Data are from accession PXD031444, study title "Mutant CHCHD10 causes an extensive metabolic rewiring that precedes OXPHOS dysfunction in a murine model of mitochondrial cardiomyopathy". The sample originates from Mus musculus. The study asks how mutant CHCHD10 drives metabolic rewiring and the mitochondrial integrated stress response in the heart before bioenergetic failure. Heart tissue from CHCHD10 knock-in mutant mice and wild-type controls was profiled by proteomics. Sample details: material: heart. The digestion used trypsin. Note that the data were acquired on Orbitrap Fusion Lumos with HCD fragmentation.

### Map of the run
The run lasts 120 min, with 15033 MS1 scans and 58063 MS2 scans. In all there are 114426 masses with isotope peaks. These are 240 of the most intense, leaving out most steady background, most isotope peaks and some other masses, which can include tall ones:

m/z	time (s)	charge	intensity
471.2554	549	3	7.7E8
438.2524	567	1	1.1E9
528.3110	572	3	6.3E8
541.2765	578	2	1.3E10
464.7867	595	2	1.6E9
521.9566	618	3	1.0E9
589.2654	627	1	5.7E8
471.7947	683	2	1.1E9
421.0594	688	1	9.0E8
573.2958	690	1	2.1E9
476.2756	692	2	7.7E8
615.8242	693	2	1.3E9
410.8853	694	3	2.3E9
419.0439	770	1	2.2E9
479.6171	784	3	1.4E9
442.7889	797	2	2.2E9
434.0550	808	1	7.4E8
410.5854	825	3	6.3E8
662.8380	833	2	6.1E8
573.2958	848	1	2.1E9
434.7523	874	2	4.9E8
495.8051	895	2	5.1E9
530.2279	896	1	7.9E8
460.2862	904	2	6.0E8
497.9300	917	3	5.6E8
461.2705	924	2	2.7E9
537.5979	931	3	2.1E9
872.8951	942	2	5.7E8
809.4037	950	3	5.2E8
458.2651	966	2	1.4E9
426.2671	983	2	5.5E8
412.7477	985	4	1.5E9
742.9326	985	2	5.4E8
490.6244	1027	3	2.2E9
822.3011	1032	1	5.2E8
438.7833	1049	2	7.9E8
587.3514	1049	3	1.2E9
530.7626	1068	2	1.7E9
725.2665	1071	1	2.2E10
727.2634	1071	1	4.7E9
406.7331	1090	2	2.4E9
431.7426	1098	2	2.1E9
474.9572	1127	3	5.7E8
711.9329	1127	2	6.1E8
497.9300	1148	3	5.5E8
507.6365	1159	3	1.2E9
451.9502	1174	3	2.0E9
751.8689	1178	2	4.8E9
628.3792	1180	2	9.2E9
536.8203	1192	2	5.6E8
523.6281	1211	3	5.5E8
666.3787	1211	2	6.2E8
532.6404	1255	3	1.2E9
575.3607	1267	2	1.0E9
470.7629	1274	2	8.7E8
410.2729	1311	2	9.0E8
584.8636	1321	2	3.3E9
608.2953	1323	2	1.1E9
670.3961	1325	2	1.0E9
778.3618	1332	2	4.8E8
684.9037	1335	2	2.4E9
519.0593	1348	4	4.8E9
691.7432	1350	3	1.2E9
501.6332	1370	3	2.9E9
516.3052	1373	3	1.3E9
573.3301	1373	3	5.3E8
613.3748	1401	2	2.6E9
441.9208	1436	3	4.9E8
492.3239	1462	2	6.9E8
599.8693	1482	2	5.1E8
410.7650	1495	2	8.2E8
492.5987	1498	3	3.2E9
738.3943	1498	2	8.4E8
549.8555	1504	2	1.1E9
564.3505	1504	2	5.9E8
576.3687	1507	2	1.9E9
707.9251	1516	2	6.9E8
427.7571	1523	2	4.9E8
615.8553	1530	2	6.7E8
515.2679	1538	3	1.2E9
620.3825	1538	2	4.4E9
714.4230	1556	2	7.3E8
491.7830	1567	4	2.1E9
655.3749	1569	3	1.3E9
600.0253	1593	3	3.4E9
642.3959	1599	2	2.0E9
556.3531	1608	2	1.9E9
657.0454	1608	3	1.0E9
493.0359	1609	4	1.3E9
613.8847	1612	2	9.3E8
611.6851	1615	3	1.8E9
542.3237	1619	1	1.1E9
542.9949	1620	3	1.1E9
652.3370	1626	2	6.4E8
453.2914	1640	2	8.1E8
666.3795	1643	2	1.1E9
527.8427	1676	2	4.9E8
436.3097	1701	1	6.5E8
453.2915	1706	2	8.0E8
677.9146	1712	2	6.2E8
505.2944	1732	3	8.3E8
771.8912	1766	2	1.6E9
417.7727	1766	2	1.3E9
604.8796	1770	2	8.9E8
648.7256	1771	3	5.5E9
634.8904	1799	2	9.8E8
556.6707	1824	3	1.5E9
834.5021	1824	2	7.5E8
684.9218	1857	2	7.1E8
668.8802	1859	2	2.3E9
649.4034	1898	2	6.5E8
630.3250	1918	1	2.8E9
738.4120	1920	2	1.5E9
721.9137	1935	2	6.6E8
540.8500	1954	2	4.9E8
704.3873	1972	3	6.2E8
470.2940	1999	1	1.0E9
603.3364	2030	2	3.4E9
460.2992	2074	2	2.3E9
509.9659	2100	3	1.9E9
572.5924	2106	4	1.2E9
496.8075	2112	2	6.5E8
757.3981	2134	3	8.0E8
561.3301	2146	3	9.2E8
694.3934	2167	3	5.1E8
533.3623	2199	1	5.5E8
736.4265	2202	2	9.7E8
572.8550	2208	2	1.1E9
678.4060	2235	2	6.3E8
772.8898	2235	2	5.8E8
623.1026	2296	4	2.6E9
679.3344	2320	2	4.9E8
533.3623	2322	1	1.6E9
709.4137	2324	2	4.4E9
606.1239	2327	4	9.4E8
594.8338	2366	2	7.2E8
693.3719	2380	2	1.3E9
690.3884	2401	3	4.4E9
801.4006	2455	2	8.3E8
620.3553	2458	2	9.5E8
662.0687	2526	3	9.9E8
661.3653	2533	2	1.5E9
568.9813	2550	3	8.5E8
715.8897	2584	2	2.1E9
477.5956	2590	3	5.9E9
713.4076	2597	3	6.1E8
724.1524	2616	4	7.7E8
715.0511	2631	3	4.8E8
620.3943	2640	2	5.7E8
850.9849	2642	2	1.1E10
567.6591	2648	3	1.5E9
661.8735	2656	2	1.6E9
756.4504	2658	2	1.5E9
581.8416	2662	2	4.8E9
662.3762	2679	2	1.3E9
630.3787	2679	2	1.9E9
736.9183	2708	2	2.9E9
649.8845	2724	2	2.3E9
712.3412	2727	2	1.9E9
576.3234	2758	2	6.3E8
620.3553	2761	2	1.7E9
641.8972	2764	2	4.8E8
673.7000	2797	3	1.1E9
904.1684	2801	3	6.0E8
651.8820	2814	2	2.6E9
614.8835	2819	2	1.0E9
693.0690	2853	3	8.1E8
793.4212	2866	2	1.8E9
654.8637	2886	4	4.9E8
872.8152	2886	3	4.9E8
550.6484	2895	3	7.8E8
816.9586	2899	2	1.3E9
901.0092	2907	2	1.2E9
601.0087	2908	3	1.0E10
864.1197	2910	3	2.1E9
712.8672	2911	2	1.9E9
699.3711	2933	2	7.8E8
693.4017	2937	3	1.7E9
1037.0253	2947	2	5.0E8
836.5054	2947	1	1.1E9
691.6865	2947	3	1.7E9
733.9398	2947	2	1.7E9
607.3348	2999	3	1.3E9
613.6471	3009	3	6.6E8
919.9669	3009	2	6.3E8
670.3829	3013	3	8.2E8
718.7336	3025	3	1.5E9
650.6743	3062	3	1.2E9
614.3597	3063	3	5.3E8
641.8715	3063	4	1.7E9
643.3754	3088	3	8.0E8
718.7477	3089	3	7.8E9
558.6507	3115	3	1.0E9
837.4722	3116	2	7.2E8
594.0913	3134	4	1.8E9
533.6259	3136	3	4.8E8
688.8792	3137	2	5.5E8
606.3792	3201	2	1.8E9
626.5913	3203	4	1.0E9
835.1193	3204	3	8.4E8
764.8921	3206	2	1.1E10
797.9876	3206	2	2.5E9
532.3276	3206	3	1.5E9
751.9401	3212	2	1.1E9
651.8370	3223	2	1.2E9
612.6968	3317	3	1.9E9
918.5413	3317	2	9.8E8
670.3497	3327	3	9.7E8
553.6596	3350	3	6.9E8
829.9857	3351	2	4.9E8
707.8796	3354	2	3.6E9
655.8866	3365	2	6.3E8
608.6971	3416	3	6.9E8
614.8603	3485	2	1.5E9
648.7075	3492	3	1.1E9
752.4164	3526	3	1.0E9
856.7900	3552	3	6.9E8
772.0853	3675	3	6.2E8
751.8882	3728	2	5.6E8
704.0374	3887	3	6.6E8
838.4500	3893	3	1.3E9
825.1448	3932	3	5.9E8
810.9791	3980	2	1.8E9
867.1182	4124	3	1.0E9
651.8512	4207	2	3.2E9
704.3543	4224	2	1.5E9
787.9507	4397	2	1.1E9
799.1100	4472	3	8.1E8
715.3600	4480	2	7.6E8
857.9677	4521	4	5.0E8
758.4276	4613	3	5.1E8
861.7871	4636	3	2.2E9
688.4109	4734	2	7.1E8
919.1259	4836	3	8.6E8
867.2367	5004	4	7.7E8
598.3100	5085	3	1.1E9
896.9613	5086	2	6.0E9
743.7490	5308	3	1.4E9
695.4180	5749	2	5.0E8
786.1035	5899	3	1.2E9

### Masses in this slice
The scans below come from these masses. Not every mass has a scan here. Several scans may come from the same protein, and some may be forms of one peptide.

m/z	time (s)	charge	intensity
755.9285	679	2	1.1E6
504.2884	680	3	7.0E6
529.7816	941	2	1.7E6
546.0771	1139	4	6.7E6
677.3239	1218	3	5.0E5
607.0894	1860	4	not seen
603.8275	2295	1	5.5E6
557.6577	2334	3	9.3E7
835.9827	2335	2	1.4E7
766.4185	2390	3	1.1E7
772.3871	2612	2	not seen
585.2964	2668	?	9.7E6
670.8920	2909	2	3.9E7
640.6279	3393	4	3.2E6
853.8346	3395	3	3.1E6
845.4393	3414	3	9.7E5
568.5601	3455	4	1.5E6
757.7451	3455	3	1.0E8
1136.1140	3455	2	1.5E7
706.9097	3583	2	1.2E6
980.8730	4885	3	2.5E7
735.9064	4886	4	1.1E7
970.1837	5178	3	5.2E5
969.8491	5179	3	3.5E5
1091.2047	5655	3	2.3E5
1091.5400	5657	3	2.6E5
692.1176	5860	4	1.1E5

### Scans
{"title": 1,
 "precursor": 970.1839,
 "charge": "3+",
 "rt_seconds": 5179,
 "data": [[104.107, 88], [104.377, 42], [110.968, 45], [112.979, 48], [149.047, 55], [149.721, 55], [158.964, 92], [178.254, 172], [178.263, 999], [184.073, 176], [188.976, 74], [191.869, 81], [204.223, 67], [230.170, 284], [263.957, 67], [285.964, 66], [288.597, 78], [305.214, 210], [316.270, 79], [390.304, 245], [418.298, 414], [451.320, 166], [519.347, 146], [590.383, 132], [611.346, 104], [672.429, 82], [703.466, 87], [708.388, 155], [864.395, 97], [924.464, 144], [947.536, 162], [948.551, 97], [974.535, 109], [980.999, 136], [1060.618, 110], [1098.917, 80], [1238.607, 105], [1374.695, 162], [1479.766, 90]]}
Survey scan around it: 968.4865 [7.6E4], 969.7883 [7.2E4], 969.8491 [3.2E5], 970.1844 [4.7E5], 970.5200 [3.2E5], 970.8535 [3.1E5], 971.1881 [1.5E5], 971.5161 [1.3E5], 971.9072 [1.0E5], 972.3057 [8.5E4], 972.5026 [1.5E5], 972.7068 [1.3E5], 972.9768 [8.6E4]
Suggested sequence: [TMTpro]-ITALEDISTEDGDRLYSLC[Carbamidomethyl]K[TMTpro] via the M+1 peak
Certainty: 0.99
Also possible: none
From: Centromere/kinetochore protein zw10 homolog (Zw10, O54692)
Fragment matches: 305.214 is whole tag, 390.304 is a1, 418.298 is b1, 451.320 is y1, 519.347 is b2, 590.383 is b3, 611.346 is y2, 703.466 is b4, 708.388 is y9^2+, 924.464 is y13^2+, 947.536 is b6, 974.535 is y5, 980.999 is y14^2+, 1060.618 is b7

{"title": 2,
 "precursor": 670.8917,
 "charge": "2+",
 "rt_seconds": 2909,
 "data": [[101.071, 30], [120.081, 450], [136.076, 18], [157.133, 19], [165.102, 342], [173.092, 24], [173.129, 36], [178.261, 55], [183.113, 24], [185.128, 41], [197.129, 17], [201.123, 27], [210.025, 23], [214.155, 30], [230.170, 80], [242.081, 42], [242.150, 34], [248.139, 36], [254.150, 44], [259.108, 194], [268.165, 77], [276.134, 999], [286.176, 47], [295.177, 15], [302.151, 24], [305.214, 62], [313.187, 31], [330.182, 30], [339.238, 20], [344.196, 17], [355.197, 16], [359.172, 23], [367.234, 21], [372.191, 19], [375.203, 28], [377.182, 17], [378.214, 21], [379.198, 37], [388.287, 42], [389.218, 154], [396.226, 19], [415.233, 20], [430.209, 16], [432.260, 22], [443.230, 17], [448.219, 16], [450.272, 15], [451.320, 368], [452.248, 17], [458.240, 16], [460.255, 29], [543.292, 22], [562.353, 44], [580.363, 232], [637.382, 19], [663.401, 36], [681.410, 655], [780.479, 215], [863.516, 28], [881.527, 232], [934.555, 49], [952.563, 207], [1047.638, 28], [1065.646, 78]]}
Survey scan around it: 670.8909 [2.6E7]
Suggested sequence: FQIATVTEK[TMTpro]
Certainty: 0.99
Also possible: none
From: Proteasome subunit beta type-4 (Psmb4, P99026)
Fragment matches: 101.071 is Imm-Q, 120.081 is Imm-F, 157.133 is int(IA-CO), 173.092 is int(AT), 173.129 is int(TV-CO), 183.113 is int(TV-H2O), 185.128 is int(IA), 201.123 is int(TV), 214.155 is int(QI-CO), 242.150 is int(QI), 248.139 is a2, 259.108 is b2-NH3, 268.165 is int(IAT-H2O), 276.134 is b2, 286.176 is int(IAT), 305.214 is whole tag, 313.187 is int(QIA), 372.191 is b3-NH3, 389.218 is b3, 432.260 is y5-H2O^2+, 443.230 is b4-NH3, 451.320 is y1, 460.255 is b4, 543.292 is b5-H2O, 562.353 is y2-H2O, 580.363 is y2, 663.401 is y3-H2O, 681.410 is y3, 780.479 is y4, 863.516 is y5-H2O, 881.527 is y5, 934.555 is y6-H2O, 952.563 is y6, 1047.638 is y7-H2O, 1065.646 is y7

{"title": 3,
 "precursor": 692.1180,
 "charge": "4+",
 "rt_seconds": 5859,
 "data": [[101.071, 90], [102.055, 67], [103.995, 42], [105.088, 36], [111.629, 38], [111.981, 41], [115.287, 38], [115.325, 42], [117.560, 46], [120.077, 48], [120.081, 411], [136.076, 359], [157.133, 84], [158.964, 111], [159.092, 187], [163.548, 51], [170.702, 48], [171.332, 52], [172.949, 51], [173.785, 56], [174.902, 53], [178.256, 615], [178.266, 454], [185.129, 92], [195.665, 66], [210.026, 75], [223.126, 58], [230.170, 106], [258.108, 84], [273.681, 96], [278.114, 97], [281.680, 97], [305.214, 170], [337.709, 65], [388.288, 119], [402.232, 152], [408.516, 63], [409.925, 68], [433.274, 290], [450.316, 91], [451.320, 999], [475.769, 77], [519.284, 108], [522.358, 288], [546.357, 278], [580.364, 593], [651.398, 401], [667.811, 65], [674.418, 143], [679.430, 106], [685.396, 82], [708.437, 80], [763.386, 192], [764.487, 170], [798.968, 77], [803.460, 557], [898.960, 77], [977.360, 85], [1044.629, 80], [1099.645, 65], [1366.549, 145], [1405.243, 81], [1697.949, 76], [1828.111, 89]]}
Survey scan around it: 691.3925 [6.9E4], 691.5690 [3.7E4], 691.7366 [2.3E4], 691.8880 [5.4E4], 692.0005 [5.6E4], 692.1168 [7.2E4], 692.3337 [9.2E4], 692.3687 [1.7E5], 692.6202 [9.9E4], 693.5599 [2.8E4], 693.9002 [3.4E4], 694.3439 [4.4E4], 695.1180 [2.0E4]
Suggested sequence: [TMTpro]-QLQEFSSAIEEYNSALAEK[TMTpro]
Certainty: 0.90
Also possible: none
From: Centromere/kinetochore protein zw10 homolog (Zw10, O54692)
Fragment matches: 101.071 is Imm-Q, 102.055 is Imm-E, 120.081 is Imm-F, 136.076 is Imm-Y, 157.133 is int(AI-CO), 185.129 is int(AI), 258.108 is int(QE), 278.114 is int(YN), 281.680 is y2-H2O^2+, 305.214 is whole tag, 433.274 is b1, 451.320 is y1, 546.357 is b2, 580.364 is y2, 651.398 is y3, 674.418 is b3, 764.487 is y4, 803.460 is b4

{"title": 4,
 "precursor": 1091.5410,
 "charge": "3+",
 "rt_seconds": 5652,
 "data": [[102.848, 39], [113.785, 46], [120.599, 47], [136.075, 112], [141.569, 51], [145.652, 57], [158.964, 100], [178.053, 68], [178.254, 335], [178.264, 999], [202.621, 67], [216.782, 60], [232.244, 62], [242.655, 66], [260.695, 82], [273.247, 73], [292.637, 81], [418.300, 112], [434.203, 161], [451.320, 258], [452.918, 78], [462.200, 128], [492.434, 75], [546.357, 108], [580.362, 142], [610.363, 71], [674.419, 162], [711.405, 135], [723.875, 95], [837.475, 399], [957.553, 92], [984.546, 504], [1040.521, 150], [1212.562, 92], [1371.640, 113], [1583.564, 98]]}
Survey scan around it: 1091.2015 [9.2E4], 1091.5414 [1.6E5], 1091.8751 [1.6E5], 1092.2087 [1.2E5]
Suggested sequence: [TMTpro]-IQQYFPSNYVEDISAGDAEEMEK[TMTpro] via the M+1 peak
Certainty: 0.90
Also possible: none
From: 1-phosphatidylinositol 4,5-bisphosphate phosphodiesterase gamma-2 (Plcg2, Q8CIH5)
Fragment matches: 136.075 is Imm-Y, 418.300 is b1, 451.320 is y1, 462.200 is int(PSNY), 546.357 is b2, 580.362 is y2, 674.419 is b3, 711.405 is y3, 837.475 is b4, 984.546 is b5, 1040.521 is y6, 1212.562 is y8

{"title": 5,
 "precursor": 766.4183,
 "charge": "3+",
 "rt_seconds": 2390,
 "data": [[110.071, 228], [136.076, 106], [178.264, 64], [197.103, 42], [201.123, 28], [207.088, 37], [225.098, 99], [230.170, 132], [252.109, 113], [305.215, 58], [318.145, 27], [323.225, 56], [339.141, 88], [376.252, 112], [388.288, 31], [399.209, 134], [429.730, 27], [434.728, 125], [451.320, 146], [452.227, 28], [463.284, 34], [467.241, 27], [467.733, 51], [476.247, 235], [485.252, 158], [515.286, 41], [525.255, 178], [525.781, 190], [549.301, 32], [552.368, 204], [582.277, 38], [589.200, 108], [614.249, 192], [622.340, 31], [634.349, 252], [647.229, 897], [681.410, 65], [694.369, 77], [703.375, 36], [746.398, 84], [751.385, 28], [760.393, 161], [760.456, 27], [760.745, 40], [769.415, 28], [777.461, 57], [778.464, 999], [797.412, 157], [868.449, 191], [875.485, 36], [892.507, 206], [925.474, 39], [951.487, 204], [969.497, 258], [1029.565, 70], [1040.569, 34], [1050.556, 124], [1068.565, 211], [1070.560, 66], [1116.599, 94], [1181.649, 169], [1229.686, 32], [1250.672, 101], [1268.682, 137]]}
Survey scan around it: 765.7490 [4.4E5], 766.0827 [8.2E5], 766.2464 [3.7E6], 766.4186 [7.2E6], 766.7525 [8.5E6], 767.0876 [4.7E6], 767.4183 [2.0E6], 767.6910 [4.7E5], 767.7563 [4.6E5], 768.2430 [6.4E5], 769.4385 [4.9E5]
Suggested sequence: [TMTpro]-ASGNYATVISHNPETK[TMTpro]
Certainty: 0.99
Also possible: none
From: Large ribosomal subunit protein uL2 (Rpl8, P62918)
Fragment matches: 110.071 is Imm-H, 136.076 is Imm-Y, 197.103 is int(SH-CO), 201.123 is int(TV), 207.088 is int(SH-H2O), 225.098 is int(SH), 252.109 is int(HN), 305.215 is whole tag, 339.141 is int(SHN), 376.252 is b1, 451.320 is y1, 452.227 is int(ISHN), 463.284 is b2, 515.286 is y6^2+, 552.368 is y2, 634.349 is b4, 681.410 is y3, 694.369 is b11-H2O^2+, 703.375 is b11^2+, 751.385 is b12-H2O^2+, 760.393 is b12^2+, 760.456 is y4-H2O, 760.745 is prec-NH3^3+, 769.415 is a5, 778.464 is y4, 797.412 is b5, 868.449 is b6, 875.485 is y5-NH3, 892.507 is y5, 951.487 is b7-H2O, 969.497 is b7, 1029.565 is y6, 1040.569 is a8, 1050.556 is b8-H2O, 1068.565 is b8, 1116.599 is y7, 1181.649 is b9, 1229.686 is y8, 1250.672 is b10-H2O, 1268.682 is b10

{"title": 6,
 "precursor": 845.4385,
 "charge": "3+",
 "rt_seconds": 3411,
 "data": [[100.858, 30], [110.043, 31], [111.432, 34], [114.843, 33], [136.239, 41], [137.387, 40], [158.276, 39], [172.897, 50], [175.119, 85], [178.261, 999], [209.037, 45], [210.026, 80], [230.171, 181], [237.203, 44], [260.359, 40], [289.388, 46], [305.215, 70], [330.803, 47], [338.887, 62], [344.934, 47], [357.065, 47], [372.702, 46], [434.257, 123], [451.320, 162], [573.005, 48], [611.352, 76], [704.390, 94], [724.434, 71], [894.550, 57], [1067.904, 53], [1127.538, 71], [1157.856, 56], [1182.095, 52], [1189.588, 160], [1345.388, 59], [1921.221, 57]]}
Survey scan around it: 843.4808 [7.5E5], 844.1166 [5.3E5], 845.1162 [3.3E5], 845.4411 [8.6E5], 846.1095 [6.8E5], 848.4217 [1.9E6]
Suggested sequence: [TMTpro]-EAFSC[Carbamidomethyl]IDQNRDGIIC[Carbamidomethyl]K[TMTpro]
Certainty: 0.90
Also possible: none
From: Myosin regulatory light chain 2, atrial isoform (Myl7, Q9QVP4)
Fragment matches: 305.215 is whole tag, 434.257 is b1, 451.320 is y1, 611.352 is y2, 704.390 is y9^2+, 724.434 is y3, 894.550 is y5, 1127.538 is b7

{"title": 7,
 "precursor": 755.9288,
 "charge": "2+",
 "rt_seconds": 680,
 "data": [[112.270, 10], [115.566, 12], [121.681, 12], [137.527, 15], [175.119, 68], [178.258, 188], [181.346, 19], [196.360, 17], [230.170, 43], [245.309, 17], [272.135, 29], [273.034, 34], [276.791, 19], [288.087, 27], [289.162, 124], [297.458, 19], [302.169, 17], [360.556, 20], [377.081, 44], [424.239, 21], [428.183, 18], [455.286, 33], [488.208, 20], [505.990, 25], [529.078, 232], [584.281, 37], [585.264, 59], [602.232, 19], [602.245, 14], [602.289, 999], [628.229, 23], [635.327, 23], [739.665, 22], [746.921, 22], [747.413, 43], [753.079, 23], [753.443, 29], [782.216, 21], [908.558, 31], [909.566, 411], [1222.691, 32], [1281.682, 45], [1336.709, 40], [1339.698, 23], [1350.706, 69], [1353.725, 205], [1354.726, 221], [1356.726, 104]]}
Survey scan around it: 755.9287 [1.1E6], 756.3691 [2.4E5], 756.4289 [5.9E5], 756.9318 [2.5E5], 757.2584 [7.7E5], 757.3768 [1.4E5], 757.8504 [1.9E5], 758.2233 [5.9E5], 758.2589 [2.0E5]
Suggested sequence: [TMTpro]-GK[TMTpro]DPSENR
Certainty: 0.85
Also possible: none
From: Band 4.1-like protein 2 (Epb41l2, O70318)
Fragment matches: 175.119 is y1, 272.135 is y2-NH3, 289.162 is y2, 488.208 is y4-NH3, 584.281 is y5-H2O, 585.264 is y5-NH3, 602.289 is y5, 746.921 is prec-H2O^2+, 747.413 is prec-NH3^2+, 909.566 is b3, 1222.691 is b6

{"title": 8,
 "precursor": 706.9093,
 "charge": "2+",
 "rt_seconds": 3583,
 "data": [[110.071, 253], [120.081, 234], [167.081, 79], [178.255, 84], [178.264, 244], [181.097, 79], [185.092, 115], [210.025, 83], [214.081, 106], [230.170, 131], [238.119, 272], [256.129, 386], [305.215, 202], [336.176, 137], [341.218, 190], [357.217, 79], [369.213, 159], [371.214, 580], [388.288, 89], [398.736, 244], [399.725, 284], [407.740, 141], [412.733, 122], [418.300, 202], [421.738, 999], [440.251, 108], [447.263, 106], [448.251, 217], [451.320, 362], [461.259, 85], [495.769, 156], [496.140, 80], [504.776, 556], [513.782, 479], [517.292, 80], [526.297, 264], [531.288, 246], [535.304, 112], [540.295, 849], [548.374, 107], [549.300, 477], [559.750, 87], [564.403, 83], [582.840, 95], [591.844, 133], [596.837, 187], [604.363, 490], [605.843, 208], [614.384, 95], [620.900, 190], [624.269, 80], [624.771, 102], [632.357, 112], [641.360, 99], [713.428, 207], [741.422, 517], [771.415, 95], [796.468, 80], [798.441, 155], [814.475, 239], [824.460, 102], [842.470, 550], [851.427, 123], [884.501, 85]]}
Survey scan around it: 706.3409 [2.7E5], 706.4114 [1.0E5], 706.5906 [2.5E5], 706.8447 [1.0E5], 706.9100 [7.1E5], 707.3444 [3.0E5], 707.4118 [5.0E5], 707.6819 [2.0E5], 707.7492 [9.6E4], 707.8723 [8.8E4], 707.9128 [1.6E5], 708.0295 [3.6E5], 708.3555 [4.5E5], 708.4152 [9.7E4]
Suggested sequence: no reliable match

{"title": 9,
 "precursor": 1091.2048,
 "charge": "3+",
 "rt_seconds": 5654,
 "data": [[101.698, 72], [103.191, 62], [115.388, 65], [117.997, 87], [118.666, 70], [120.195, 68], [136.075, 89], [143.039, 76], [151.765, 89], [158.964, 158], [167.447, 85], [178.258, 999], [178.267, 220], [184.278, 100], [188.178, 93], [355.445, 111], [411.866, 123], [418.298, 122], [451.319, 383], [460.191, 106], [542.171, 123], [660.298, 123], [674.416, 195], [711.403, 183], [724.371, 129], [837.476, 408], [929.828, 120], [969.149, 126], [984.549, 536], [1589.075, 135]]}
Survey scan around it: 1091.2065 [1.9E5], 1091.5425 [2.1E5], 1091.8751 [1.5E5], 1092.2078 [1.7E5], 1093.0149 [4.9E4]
Suggested sequence: [TMTpro]-IQQYFPSNYVEDISAGDAEEMEK[TMTpro]
Certainty: 0.90
Also possible: none
From: 1-phosphatidylinositol 4,5-bisphosphate phosphodiesterase gamma-2 (Plcg2, Q8CIH5)
Fragment matches: 136.075 is Imm-Y, 418.298 is b1, 451.319 is y1, 674.416 is b3, 711.403 is y3, 837.476 is b4, 984.549 is b5

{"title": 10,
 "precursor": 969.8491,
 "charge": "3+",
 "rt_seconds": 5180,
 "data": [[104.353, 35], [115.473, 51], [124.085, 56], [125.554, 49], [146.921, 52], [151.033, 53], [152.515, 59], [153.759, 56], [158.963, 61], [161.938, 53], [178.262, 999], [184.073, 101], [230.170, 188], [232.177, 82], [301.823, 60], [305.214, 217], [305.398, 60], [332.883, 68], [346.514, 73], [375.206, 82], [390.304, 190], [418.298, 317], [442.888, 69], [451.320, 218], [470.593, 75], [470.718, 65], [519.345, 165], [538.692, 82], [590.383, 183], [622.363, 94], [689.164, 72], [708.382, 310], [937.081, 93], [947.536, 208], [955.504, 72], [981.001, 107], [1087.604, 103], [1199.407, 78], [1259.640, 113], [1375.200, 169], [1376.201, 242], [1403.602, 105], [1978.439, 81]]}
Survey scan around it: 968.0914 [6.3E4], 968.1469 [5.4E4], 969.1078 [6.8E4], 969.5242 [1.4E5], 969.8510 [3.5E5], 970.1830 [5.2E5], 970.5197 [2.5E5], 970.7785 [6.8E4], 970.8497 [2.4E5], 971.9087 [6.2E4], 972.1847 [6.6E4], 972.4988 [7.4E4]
Suggested sequence: [TMTpro]-ITALEDISTEDGDRLYSLC[Carbamidomethyl]K[TMTpro]
Certainty: 0.90
Also possible: none
From: Centromere/kinetochore protein zw10 homolog (Zw10, O54692)
Fragment matches: 305.214 is whole tag, 390.304 is a1, 418.298 is b1, 451.320 is y1, 519.345 is b2, 590.383 is b3, 622.363 is y7^2+, 708.382 is y9^2+, 947.536 is b6, 981.001 is y14^2+, 1087.604 is y6

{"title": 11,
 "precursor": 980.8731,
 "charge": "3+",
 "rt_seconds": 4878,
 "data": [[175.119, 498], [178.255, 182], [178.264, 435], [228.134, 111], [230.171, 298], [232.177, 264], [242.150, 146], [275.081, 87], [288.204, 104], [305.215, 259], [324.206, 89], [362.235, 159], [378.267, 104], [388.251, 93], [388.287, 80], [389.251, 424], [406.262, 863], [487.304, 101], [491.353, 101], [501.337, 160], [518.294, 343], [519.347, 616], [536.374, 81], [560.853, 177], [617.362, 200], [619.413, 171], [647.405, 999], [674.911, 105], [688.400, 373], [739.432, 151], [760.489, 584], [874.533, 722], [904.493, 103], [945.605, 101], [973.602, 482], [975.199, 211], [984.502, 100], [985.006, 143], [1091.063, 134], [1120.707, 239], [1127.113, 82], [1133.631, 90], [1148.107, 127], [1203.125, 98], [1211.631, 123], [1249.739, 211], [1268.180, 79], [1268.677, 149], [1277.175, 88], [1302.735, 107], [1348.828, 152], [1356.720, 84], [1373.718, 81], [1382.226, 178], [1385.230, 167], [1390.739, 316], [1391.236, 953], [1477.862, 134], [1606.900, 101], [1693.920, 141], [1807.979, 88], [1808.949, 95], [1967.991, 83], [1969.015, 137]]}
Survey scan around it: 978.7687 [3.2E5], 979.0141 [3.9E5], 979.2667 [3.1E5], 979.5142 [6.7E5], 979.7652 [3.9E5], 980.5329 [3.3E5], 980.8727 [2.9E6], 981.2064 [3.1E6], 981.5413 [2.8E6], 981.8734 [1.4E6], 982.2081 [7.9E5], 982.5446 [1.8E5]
Suggested sequence: [TMTpro]-TIQLNVC[Carbamidomethyl]NSEEVEK[TMTpro]AVETIR
Certainty: 0.99
Also possible: none
From: D-beta-hydroxybutyrate dehydrogenase, mitochondrial (Bdh1, Q80XN0)
Fragment matches: 175.119 is y1, 228.134 is int(LN), 242.150 is int(IQ), 275.081 is int(C[Carbamidomethyl]N), 288.204 is y2, 305.215 is whole tag, 378.267 is a1, 389.251 is y3, 406.262 is b1, 491.353 is a2, 501.337 is b2-H2O, 518.294 is y4, 519.347 is b2, 560.853 is y7^2+, 617.362 is y5, 619.413 is a3, 647.405 is b3, 674.911 is y9^2+, 688.400 is y6, 739.432 is y10^2+, 760.489 is b4, 874.533 is b5, 904.493 is y13^2+, 945.605 is a6, 973.602 is b6, 975.199 is prec-NH3^3+, 984.502 is y14^2+, 985.006 is y14^2+ iso1, 1091.063 is y16^2+, 1120.707 is y7, 1127.113 is b14^2+, 1133.631 is b7, 1203.125 is y18-NH3^2+, 1211.631 is y18^2+, 1249.739 is y8, 1268.180 is y19^2+, 1268.677 is y19^2+ iso1, 1477.862 is y10, 1606.900 is y11, 1693.920 is y12, 1807.979 is y13, 1967.991 is y14

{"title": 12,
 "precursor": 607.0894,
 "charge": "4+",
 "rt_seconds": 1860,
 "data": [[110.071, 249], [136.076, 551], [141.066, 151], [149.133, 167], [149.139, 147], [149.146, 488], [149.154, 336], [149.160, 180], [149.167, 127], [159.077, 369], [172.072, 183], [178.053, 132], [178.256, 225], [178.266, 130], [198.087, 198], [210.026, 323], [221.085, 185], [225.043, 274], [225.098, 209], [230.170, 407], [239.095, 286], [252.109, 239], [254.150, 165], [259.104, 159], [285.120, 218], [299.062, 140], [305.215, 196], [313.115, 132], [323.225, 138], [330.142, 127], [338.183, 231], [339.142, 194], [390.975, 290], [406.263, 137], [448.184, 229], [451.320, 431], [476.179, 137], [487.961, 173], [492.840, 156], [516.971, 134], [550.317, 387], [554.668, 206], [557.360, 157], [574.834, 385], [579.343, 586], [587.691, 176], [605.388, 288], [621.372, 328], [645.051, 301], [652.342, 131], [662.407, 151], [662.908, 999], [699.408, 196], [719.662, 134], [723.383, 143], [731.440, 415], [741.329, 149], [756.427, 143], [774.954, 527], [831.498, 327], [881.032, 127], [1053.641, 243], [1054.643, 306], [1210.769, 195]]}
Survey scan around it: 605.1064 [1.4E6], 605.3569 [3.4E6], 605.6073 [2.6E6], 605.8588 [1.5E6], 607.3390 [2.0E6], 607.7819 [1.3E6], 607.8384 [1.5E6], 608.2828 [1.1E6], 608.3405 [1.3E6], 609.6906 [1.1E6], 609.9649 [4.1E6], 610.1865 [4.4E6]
Suggested sequence: ASGNYATVISHNPETK[TMTpro]K[TMTpro]
Certainty: 0.99
Also possible: none
From: Large ribosomal subunit protein uL2 (Rpl8, P62918)
Fragment matches: 110.071 is Imm-H, 136.076 is Imm-Y, 141.066 is b2-H2O, 159.077 is b2, 172.072 is int(GN), 198.087 is b3-H2O, 225.098 is int(SH), 252.109 is int(HN), 259.104 is int(SGN), 305.215 is whole tag, 313.115 is b4-NH3, 330.142 is b4, 338.183 is int(ISH), 339.142 is int(SHN), 451.320 is y1, 476.179 is b5-NH3, 487.961 is y7^3+, 492.840 is y3^2+, 516.971 is y8^3+, 554.668 is y9^3+, 557.360 is y4^2+, 587.691 is y10^3+, 621.372 is y11^3+, 645.051 is y12^3+, 662.908 is y6^2+, 699.408 is y13^3+, 731.440 is y7^2+, 756.427 is y15^3+, 774.954 is y8^2+, 831.498 is y9^2+, 881.032 is y10^2+, 1210.769 is y5

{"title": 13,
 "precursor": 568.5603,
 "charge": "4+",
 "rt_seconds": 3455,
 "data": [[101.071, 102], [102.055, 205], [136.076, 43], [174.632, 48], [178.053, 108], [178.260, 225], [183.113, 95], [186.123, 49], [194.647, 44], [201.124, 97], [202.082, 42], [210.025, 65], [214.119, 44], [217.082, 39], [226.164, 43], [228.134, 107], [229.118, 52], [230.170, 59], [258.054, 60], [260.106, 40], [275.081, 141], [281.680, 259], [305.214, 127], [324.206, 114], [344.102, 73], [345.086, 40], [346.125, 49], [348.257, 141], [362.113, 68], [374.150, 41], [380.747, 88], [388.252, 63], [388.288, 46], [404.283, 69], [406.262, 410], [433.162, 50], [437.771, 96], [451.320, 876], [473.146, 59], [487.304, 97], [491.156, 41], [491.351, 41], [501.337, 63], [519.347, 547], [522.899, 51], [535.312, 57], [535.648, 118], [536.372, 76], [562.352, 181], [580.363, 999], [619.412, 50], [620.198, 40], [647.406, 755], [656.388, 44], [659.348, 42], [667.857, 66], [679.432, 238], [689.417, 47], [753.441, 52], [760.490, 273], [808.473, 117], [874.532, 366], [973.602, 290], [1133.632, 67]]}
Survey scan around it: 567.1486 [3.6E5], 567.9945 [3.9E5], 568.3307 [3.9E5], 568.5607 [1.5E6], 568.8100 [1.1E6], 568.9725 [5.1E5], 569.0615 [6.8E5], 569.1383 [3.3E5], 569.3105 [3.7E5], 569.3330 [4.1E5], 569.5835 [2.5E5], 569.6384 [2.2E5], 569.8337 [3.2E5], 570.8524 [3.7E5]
Relative to scan 11, the neutral mass is about 669.39 Da lighter. Recurring here: that scan's b1, b2, b3, b4, b5, b6 and b7. Shifted by that mass, divided by the ion's charge: that scan's y7 to 451.320 (y1 here), y7^2+ to 226.164 (y1^2+ here), y8 to 580.363 (y2 here), y10 to 808.473 (y4 here).
Suggested sequence: [TMTpro]-TIQLNVC[Carbamidomethyl]NSEEVEK[TMTpro]
Certainty: 0.99
Also possible: none
From: D-beta-hydroxybutyrate dehydrogenase, mitochondrial (Bdh1, Q80XN0)
Fragment matches: 101.071 is Imm-Q, 102.055 is Imm-E, 186.123 is int(NV-CO), 201.124 is int(EV-CO), 202.082 is int(NS), 214.119 is int(NV), 217.082 is int(SE), 226.164 is y1^2+, 228.134 is int(LN), 229.118 is int(EV), 260.106 is int(VC[Carbamidomethyl]), 275.081 is int(C[Carbamidomethyl]N), 281.680 is y2-H2O^2+, 305.214 is whole tag, 344.102 is int(C[Carbamidomethyl]NS-H2O), 346.125 is int(SEE), 362.113 is int(C[Carbamidomethyl]NS), 374.150 is int(NVC[Carbamidomethyl]), 406.262 is b1, 451.320 is y1, 491.156 is int(C[Carbamidomethyl]NSE), 491.351 is a2, 501.337 is b2-H2O, 519.347 is b2, 562.352 is y2-H2O, 580.363 is y2, 619.412 is a3, 647.406 is b3, 679.432 is y3, 760.490 is b4, 808.473 is y4, 874.532 is b5, 973.602 is b6, 1133.632 is b7

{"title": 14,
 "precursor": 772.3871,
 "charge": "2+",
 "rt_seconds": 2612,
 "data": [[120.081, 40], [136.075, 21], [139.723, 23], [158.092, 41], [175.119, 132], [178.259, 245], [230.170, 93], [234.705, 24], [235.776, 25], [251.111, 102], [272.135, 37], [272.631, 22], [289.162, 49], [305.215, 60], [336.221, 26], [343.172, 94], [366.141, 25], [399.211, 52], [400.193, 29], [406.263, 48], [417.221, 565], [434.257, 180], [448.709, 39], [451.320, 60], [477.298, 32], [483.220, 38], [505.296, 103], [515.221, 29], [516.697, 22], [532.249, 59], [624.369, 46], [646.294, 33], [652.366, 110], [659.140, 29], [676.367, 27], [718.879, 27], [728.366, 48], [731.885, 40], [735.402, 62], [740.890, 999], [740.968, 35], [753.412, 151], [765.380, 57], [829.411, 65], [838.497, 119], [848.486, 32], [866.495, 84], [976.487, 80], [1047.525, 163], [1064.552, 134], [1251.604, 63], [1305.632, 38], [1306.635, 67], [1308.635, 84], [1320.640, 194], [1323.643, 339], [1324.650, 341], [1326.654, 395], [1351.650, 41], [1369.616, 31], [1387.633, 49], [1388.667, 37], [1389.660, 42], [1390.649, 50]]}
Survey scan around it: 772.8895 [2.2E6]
Suggested sequence: [TMTpro]-EAFSC[Carbamidomethyl]IDQNR
Certainty: 0.90
Also possible: none
From: Myosin regulatory light chain 2, atrial isoform (Myl7, Q9QVP4)
Fragment matches: 120.081 is Imm-F, 158.092 is y1-NH3, 175.119 is y1, 272.135 is y2-NH3, 289.162 is y2, 305.215 is whole tag, 399.211 is y3-H2O, 400.193 is y3-NH3, 406.263 is a1, 417.221 is y3, 434.257 is b1, 477.298 is a2, 505.296 is b2, 515.221 is y4-NH3, 532.249 is y4, 624.369 is a3, 652.366 is b3

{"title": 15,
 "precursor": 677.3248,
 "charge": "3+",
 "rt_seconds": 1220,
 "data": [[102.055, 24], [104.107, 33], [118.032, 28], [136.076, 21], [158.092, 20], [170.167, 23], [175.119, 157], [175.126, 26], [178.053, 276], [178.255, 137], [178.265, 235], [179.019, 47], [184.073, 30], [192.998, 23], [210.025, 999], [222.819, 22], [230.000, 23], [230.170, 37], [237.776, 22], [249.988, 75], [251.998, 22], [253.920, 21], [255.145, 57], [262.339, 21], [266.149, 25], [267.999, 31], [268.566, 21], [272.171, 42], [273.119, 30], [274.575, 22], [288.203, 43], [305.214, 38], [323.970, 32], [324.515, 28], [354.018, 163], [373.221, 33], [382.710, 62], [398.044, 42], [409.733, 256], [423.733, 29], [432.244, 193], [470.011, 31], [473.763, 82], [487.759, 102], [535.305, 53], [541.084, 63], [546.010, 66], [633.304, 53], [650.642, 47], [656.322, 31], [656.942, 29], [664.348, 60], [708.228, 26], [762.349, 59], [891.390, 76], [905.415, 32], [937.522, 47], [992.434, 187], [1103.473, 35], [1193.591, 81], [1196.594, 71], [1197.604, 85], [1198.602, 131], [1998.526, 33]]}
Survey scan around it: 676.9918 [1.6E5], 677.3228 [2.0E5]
Suggested sequence: [TMTpro]-TEEM[Oxidation]VQTEEMETPR
Certainty: 0.90
Also possible: none
From: BAG family molecular chaperone regulator 1 (Bag1, Q60739)
Fragment matches: 102.055 is Imm-E, 158.092 is y1-NH3, 175.119 is y1, 255.145 is y2-NH3, 272.171 is y2, 305.214 is whole tag, 373.221 is y3, 535.305 is b2, 633.304 is y5, 664.348 is b3, 762.349 is y6, 891.390 is y7, 992.434 is y8, 1103.473 is y9-NH3

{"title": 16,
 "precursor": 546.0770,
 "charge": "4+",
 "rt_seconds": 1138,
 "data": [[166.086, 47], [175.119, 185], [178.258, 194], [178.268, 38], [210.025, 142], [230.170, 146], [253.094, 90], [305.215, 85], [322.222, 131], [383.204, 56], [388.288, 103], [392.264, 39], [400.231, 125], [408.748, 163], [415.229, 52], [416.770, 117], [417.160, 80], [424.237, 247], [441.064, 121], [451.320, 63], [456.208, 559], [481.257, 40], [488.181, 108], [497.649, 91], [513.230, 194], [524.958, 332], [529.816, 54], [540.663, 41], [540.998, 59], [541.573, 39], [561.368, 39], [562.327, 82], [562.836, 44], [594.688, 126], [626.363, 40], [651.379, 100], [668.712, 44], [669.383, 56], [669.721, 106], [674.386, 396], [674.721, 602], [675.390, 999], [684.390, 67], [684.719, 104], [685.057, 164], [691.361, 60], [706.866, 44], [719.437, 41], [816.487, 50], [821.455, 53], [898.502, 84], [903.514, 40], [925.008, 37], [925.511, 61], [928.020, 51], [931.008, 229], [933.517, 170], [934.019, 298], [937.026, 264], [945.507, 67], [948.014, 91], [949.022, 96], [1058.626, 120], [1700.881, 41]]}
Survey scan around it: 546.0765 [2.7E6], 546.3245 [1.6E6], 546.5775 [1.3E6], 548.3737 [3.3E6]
Suggested sequence: [TMTpro]-AGEEK[TMTpro]PEK[TMTpro]PQR
Certainty: 0.99
Also possible: none
From: PEST proteolytic signal-containing nuclear protein (Pcnp, Q6P8I4)
Fragment matches: 175.119 is y1, 305.215 is whole tag, 383.204 is y3-NH3, 400.231 is y3, 416.770 is y4^2+, 497.649 is y7^3+, 529.816 is y6^2+, 540.663 is y8^3+, 540.998 is y8^3+ iso1, 541.573 is prec-H2O^4+, 562.327 is b5^2+, 594.688 is b8^3+, 669.721 is b10^3+, 675.390 is b7^2+, 691.361 is b4, 903.514 is y10^2+, 1058.626 is y6

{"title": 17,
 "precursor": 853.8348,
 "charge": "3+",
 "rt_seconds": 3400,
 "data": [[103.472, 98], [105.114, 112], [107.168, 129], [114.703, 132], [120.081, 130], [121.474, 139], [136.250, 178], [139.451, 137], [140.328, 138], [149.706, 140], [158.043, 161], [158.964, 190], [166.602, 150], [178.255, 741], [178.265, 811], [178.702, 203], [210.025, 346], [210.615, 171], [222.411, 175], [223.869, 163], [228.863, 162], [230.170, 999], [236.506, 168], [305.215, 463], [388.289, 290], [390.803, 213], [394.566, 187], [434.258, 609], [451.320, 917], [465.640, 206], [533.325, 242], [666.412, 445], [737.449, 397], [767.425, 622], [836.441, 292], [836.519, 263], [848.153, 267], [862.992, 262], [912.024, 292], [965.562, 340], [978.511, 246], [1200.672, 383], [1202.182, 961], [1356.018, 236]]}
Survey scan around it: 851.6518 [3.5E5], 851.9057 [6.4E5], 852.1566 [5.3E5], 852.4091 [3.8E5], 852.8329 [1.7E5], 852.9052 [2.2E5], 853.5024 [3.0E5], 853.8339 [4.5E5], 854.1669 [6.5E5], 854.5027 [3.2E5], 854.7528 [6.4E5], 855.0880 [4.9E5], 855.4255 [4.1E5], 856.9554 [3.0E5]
Suggested sequence: [TMTpro]-EVQTSELK[TMTpro]AEVASQK[TMTpro]
Certainty: 0.99
Also possible: none
From: Band 4.1-like protein 2 (Epb41l2, O70318)
Fragment matches: 305.215 is whole tag, 434.258 is b1, 451.320 is y1, 533.325 is b2, 666.412 is y3, 737.449 is y4, 836.519 is y5, 848.153 is prec-NH3^3+, 912.024 is b11^2+, 965.562 is y6, 978.511 is b6

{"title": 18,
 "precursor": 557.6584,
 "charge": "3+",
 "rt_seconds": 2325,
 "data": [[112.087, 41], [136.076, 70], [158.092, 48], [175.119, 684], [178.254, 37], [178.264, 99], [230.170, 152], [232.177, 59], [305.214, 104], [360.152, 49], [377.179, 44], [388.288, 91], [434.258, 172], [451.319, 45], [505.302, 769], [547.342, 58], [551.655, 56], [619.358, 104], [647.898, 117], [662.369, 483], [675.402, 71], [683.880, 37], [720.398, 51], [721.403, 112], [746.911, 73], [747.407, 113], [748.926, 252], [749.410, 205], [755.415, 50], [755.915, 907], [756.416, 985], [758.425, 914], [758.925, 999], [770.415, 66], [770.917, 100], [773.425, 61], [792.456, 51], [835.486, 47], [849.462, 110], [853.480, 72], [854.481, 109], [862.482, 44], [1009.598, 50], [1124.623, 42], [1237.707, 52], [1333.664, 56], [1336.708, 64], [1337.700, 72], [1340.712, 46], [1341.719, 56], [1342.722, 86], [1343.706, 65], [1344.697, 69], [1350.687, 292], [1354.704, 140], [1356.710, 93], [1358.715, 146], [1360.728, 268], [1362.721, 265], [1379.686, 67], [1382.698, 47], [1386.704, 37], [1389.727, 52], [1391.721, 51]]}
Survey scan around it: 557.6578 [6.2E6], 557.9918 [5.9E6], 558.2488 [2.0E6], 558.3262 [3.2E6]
Suggested sequence: [TMTpro]-ELDSLK[TMTpro]SDR
Certainty: 0.99
Also possible: none
From: D-beta-hydroxybutyrate dehydrogenase, mitochondrial (Bdh1, Q80XN0)
Fragment matches: 112.087 is Imm-R-NH3, 158.092 is y1-NH3, 175.119 is y1, 305.214 is whole tag, 360.152 is y3-NH3, 377.179 is y3, 434.258 is b1, 505.302 is y6^2+, 547.342 is b2, 551.655 is prec-H2O^3+, 619.358 is y8^2+, 647.898 is b6^2+, 662.369 is b3, 748.926 is b8^2+, 792.456 is y4-NH3, 862.482 is b5, 1009.598 is y6, 1124.623 is y7, 1237.707 is y8

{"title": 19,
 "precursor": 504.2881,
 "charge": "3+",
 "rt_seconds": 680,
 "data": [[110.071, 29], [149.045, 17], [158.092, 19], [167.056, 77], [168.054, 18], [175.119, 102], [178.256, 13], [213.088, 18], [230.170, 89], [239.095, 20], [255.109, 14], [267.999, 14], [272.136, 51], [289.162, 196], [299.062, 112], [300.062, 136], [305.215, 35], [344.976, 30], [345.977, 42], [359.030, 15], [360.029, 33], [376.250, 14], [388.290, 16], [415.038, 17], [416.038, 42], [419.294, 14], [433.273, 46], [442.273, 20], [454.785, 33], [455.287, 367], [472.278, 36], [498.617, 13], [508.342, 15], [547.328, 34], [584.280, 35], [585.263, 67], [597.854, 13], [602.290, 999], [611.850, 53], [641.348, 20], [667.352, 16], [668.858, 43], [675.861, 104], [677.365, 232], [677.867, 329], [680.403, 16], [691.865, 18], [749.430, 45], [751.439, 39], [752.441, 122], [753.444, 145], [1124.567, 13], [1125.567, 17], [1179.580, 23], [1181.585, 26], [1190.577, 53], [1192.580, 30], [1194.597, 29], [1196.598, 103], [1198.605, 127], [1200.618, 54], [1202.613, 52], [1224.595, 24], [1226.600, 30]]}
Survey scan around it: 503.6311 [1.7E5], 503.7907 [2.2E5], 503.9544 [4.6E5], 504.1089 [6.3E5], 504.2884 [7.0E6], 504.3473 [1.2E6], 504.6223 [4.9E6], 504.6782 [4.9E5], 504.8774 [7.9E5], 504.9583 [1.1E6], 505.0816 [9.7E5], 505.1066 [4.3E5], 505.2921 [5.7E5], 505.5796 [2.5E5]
Same neutral mass as scan 7, in a different charge state and at about the same time. Shared peaks include scan 7's y1, y2 and y5.
Suggested sequence: [TMTpro]-GK[TMTpro]DPSENR
Certainty: 0.95
Also possible: none
From: Band 4.1-like protein 2 (Epb41l2, O70318)
Fragment matches: 158.092 is y1-NH3, 175.119 is y1, 213.088 is int(DP), 272.136 is y2-NH3, 289.162 is y2, 305.215 is whole tag, 455.287 is b3^2+, 498.617 is prec-NH3^3+, 547.328 is b5^2+, 584.280 is y5-H2O, 585.263 is y5-NH3, 602.290 is y5, 611.850 is b6^2+

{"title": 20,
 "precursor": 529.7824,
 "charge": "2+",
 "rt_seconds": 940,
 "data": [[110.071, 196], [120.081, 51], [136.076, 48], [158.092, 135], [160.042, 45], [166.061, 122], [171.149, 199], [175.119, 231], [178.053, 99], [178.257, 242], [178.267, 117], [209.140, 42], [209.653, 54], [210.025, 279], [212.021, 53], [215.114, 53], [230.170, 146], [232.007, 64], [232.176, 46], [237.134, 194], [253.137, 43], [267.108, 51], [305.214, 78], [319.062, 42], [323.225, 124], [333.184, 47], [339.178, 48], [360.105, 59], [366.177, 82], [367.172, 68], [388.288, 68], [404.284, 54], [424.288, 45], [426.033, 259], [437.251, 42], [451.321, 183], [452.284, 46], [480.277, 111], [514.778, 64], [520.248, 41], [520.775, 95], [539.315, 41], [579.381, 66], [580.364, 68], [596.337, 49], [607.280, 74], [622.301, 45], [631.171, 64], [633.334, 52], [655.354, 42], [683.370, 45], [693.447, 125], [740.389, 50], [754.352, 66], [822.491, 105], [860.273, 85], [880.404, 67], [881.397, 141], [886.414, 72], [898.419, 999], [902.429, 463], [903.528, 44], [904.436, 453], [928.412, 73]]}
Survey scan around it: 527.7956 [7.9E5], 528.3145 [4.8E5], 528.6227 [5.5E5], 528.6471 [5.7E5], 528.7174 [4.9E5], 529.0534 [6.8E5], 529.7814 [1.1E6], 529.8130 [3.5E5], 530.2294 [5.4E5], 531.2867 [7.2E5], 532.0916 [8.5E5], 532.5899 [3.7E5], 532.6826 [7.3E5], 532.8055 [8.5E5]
Suggested sequence: [TMTpro]-FSGSGSGR
Certainty: 0.90
Also possible: none
From: Anti-CEA 79 single chain Fv (Q921A6)
Fragment matches: 120.081 is Imm-F, 158.092 is y1-NH3, 175.119 is y1, 215.114 is y2-NH3, 305.214 is whole tag, 424.288 is a1, 452.284 is b1, 520.248 is y6, 520.775 is prec-H2O^2+, 539.315 is b2, 596.337 is b3, 607.280 is y7, 683.370 is b4, 740.389 is b5

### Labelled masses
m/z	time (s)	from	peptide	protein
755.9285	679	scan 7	[TMTpro]-GK[TMTpro]DPSENR	Epb41l2
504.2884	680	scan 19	[TMTpro]-GK[TMTpro]DPSENR	Epb41l2
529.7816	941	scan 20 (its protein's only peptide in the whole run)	[TMTpro]-FSGSGSGR	Anti-CEA 79 single chain Fv (Q921A6) (rests on one peptide)
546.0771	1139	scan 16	[TMTpro]-AGEEK[TMTpro]PEK[TMTpro]PQR	Pcnp
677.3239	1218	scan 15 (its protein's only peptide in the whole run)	[TMTpro]-TEEM[Oxidation]VQTEEMETPR	Bag1 (rests on one peptide)
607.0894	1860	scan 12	ASGNYATVISHNPETK[TMTpro]K[TMTpro]	Rpl8
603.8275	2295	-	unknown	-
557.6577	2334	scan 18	[TMTpro]-ELDSLK[TMTpro]SDR	Bdh1
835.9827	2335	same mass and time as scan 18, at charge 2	[TMTpro]-ELDSLK[TMTpro]SDR	Bdh1
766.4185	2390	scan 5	[TMTpro]-ASGNYATVISHNPETK[TMTpro]	Rpl8
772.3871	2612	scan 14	[TMTpro]-EAFSC[Carbamidomethyl]IDQNR	Myl7
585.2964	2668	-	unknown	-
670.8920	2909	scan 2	FQIATVTEK[TMTpro]	Psmb4
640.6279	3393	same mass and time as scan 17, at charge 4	[TMTpro]-EVQTSELK[TMTpro]AEVASQK[TMTpro]	Epb41l2
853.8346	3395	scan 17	[TMTpro]-EVQTSELK[TMTpro]AEVASQK[TMTpro]	Epb41l2
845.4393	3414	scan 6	[TMTpro]-EAFSC[Carbamidomethyl]IDQNRDGIIC[Carbamidomethyl]K[TMTpro]	Myl7
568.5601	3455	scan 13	[TMTpro]-TIQLNVC[Carbamidomethyl]NSEEVEK[TMTpro]	Bdh1
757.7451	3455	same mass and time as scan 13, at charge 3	[TMTpro]-TIQLNVC[Carbamidomethyl]NSEEVEK[TMTpro]	Bdh1
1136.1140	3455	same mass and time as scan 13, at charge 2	[TMTpro]-TIQLNVC[Carbamidomethyl]NSEEVEK[TMTpro]	Bdh1
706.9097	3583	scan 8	unknown	-
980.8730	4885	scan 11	[TMTpro]-TIQLNVC[Carbamidomethyl]NSEEVEK[TMTpro]AVETIR	Bdh1
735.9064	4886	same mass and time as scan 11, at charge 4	[TMTpro]-TIQLNVC[Carbamidomethyl]NSEEVEK[TMTpro]AVETIR	Bdh1
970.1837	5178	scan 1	[TMTpro]-ITALEDISTEDGDRLYSLC[Carbamidomethyl]K[TMTpro] via the M+1 peak	Zw10
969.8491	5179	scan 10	[TMTpro]-ITALEDISTEDGDRLYSLC[Carbamidomethyl]K[TMTpro]	Zw10
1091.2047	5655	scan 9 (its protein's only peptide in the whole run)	[TMTpro]-IQQYFPSNYVEDISAGDAEEMEK[TMTpro]	Plcg2 (rests on one peptide)
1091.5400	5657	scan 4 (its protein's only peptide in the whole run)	[TMTpro]-IQQYFPSNYVEDISAGDAEEMEK[TMTpro] via the M+1 peak	Plcg2 (rests on one peptide)
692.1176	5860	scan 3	[TMTpro]-QLQEFSSAIEEYNSALAEK[TMTpro]	Zw10

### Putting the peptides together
- Scans 1, 3 and 10: 2 peptides of Centromere/kinetochore protein zw10 homolog (Zw10, O54692). These scans cover residues 111-129 and 668-687 of its 779 residues.
- Scans 5 and 12: 2 peptides of Large ribosomal subunit protein uL2 (Rpl8, P62918). These scans cover residues 129-145 of its 257 residues.
- Scans 6 and 14: 2 peptides of Myosin regulatory light chain 2, atrial isoform (Myl7, Q9QVP4). These scans cover residues 39-54 of its 175 residues.
- Scans 7, 17 and 19: 2 peptides of Band 4.1-like protein 2 (Epb41l2, O70318). These scans cover residues 64-71 and 189-203 of its 988 residues.
- Scans 11, 13 and 18: 3 peptides of D-beta-hydroxybutyrate dehydrogenase, mitochondrial (Bdh1, Q80XN0). These scans cover residues 98-106 and 109-128 of its 343 residues.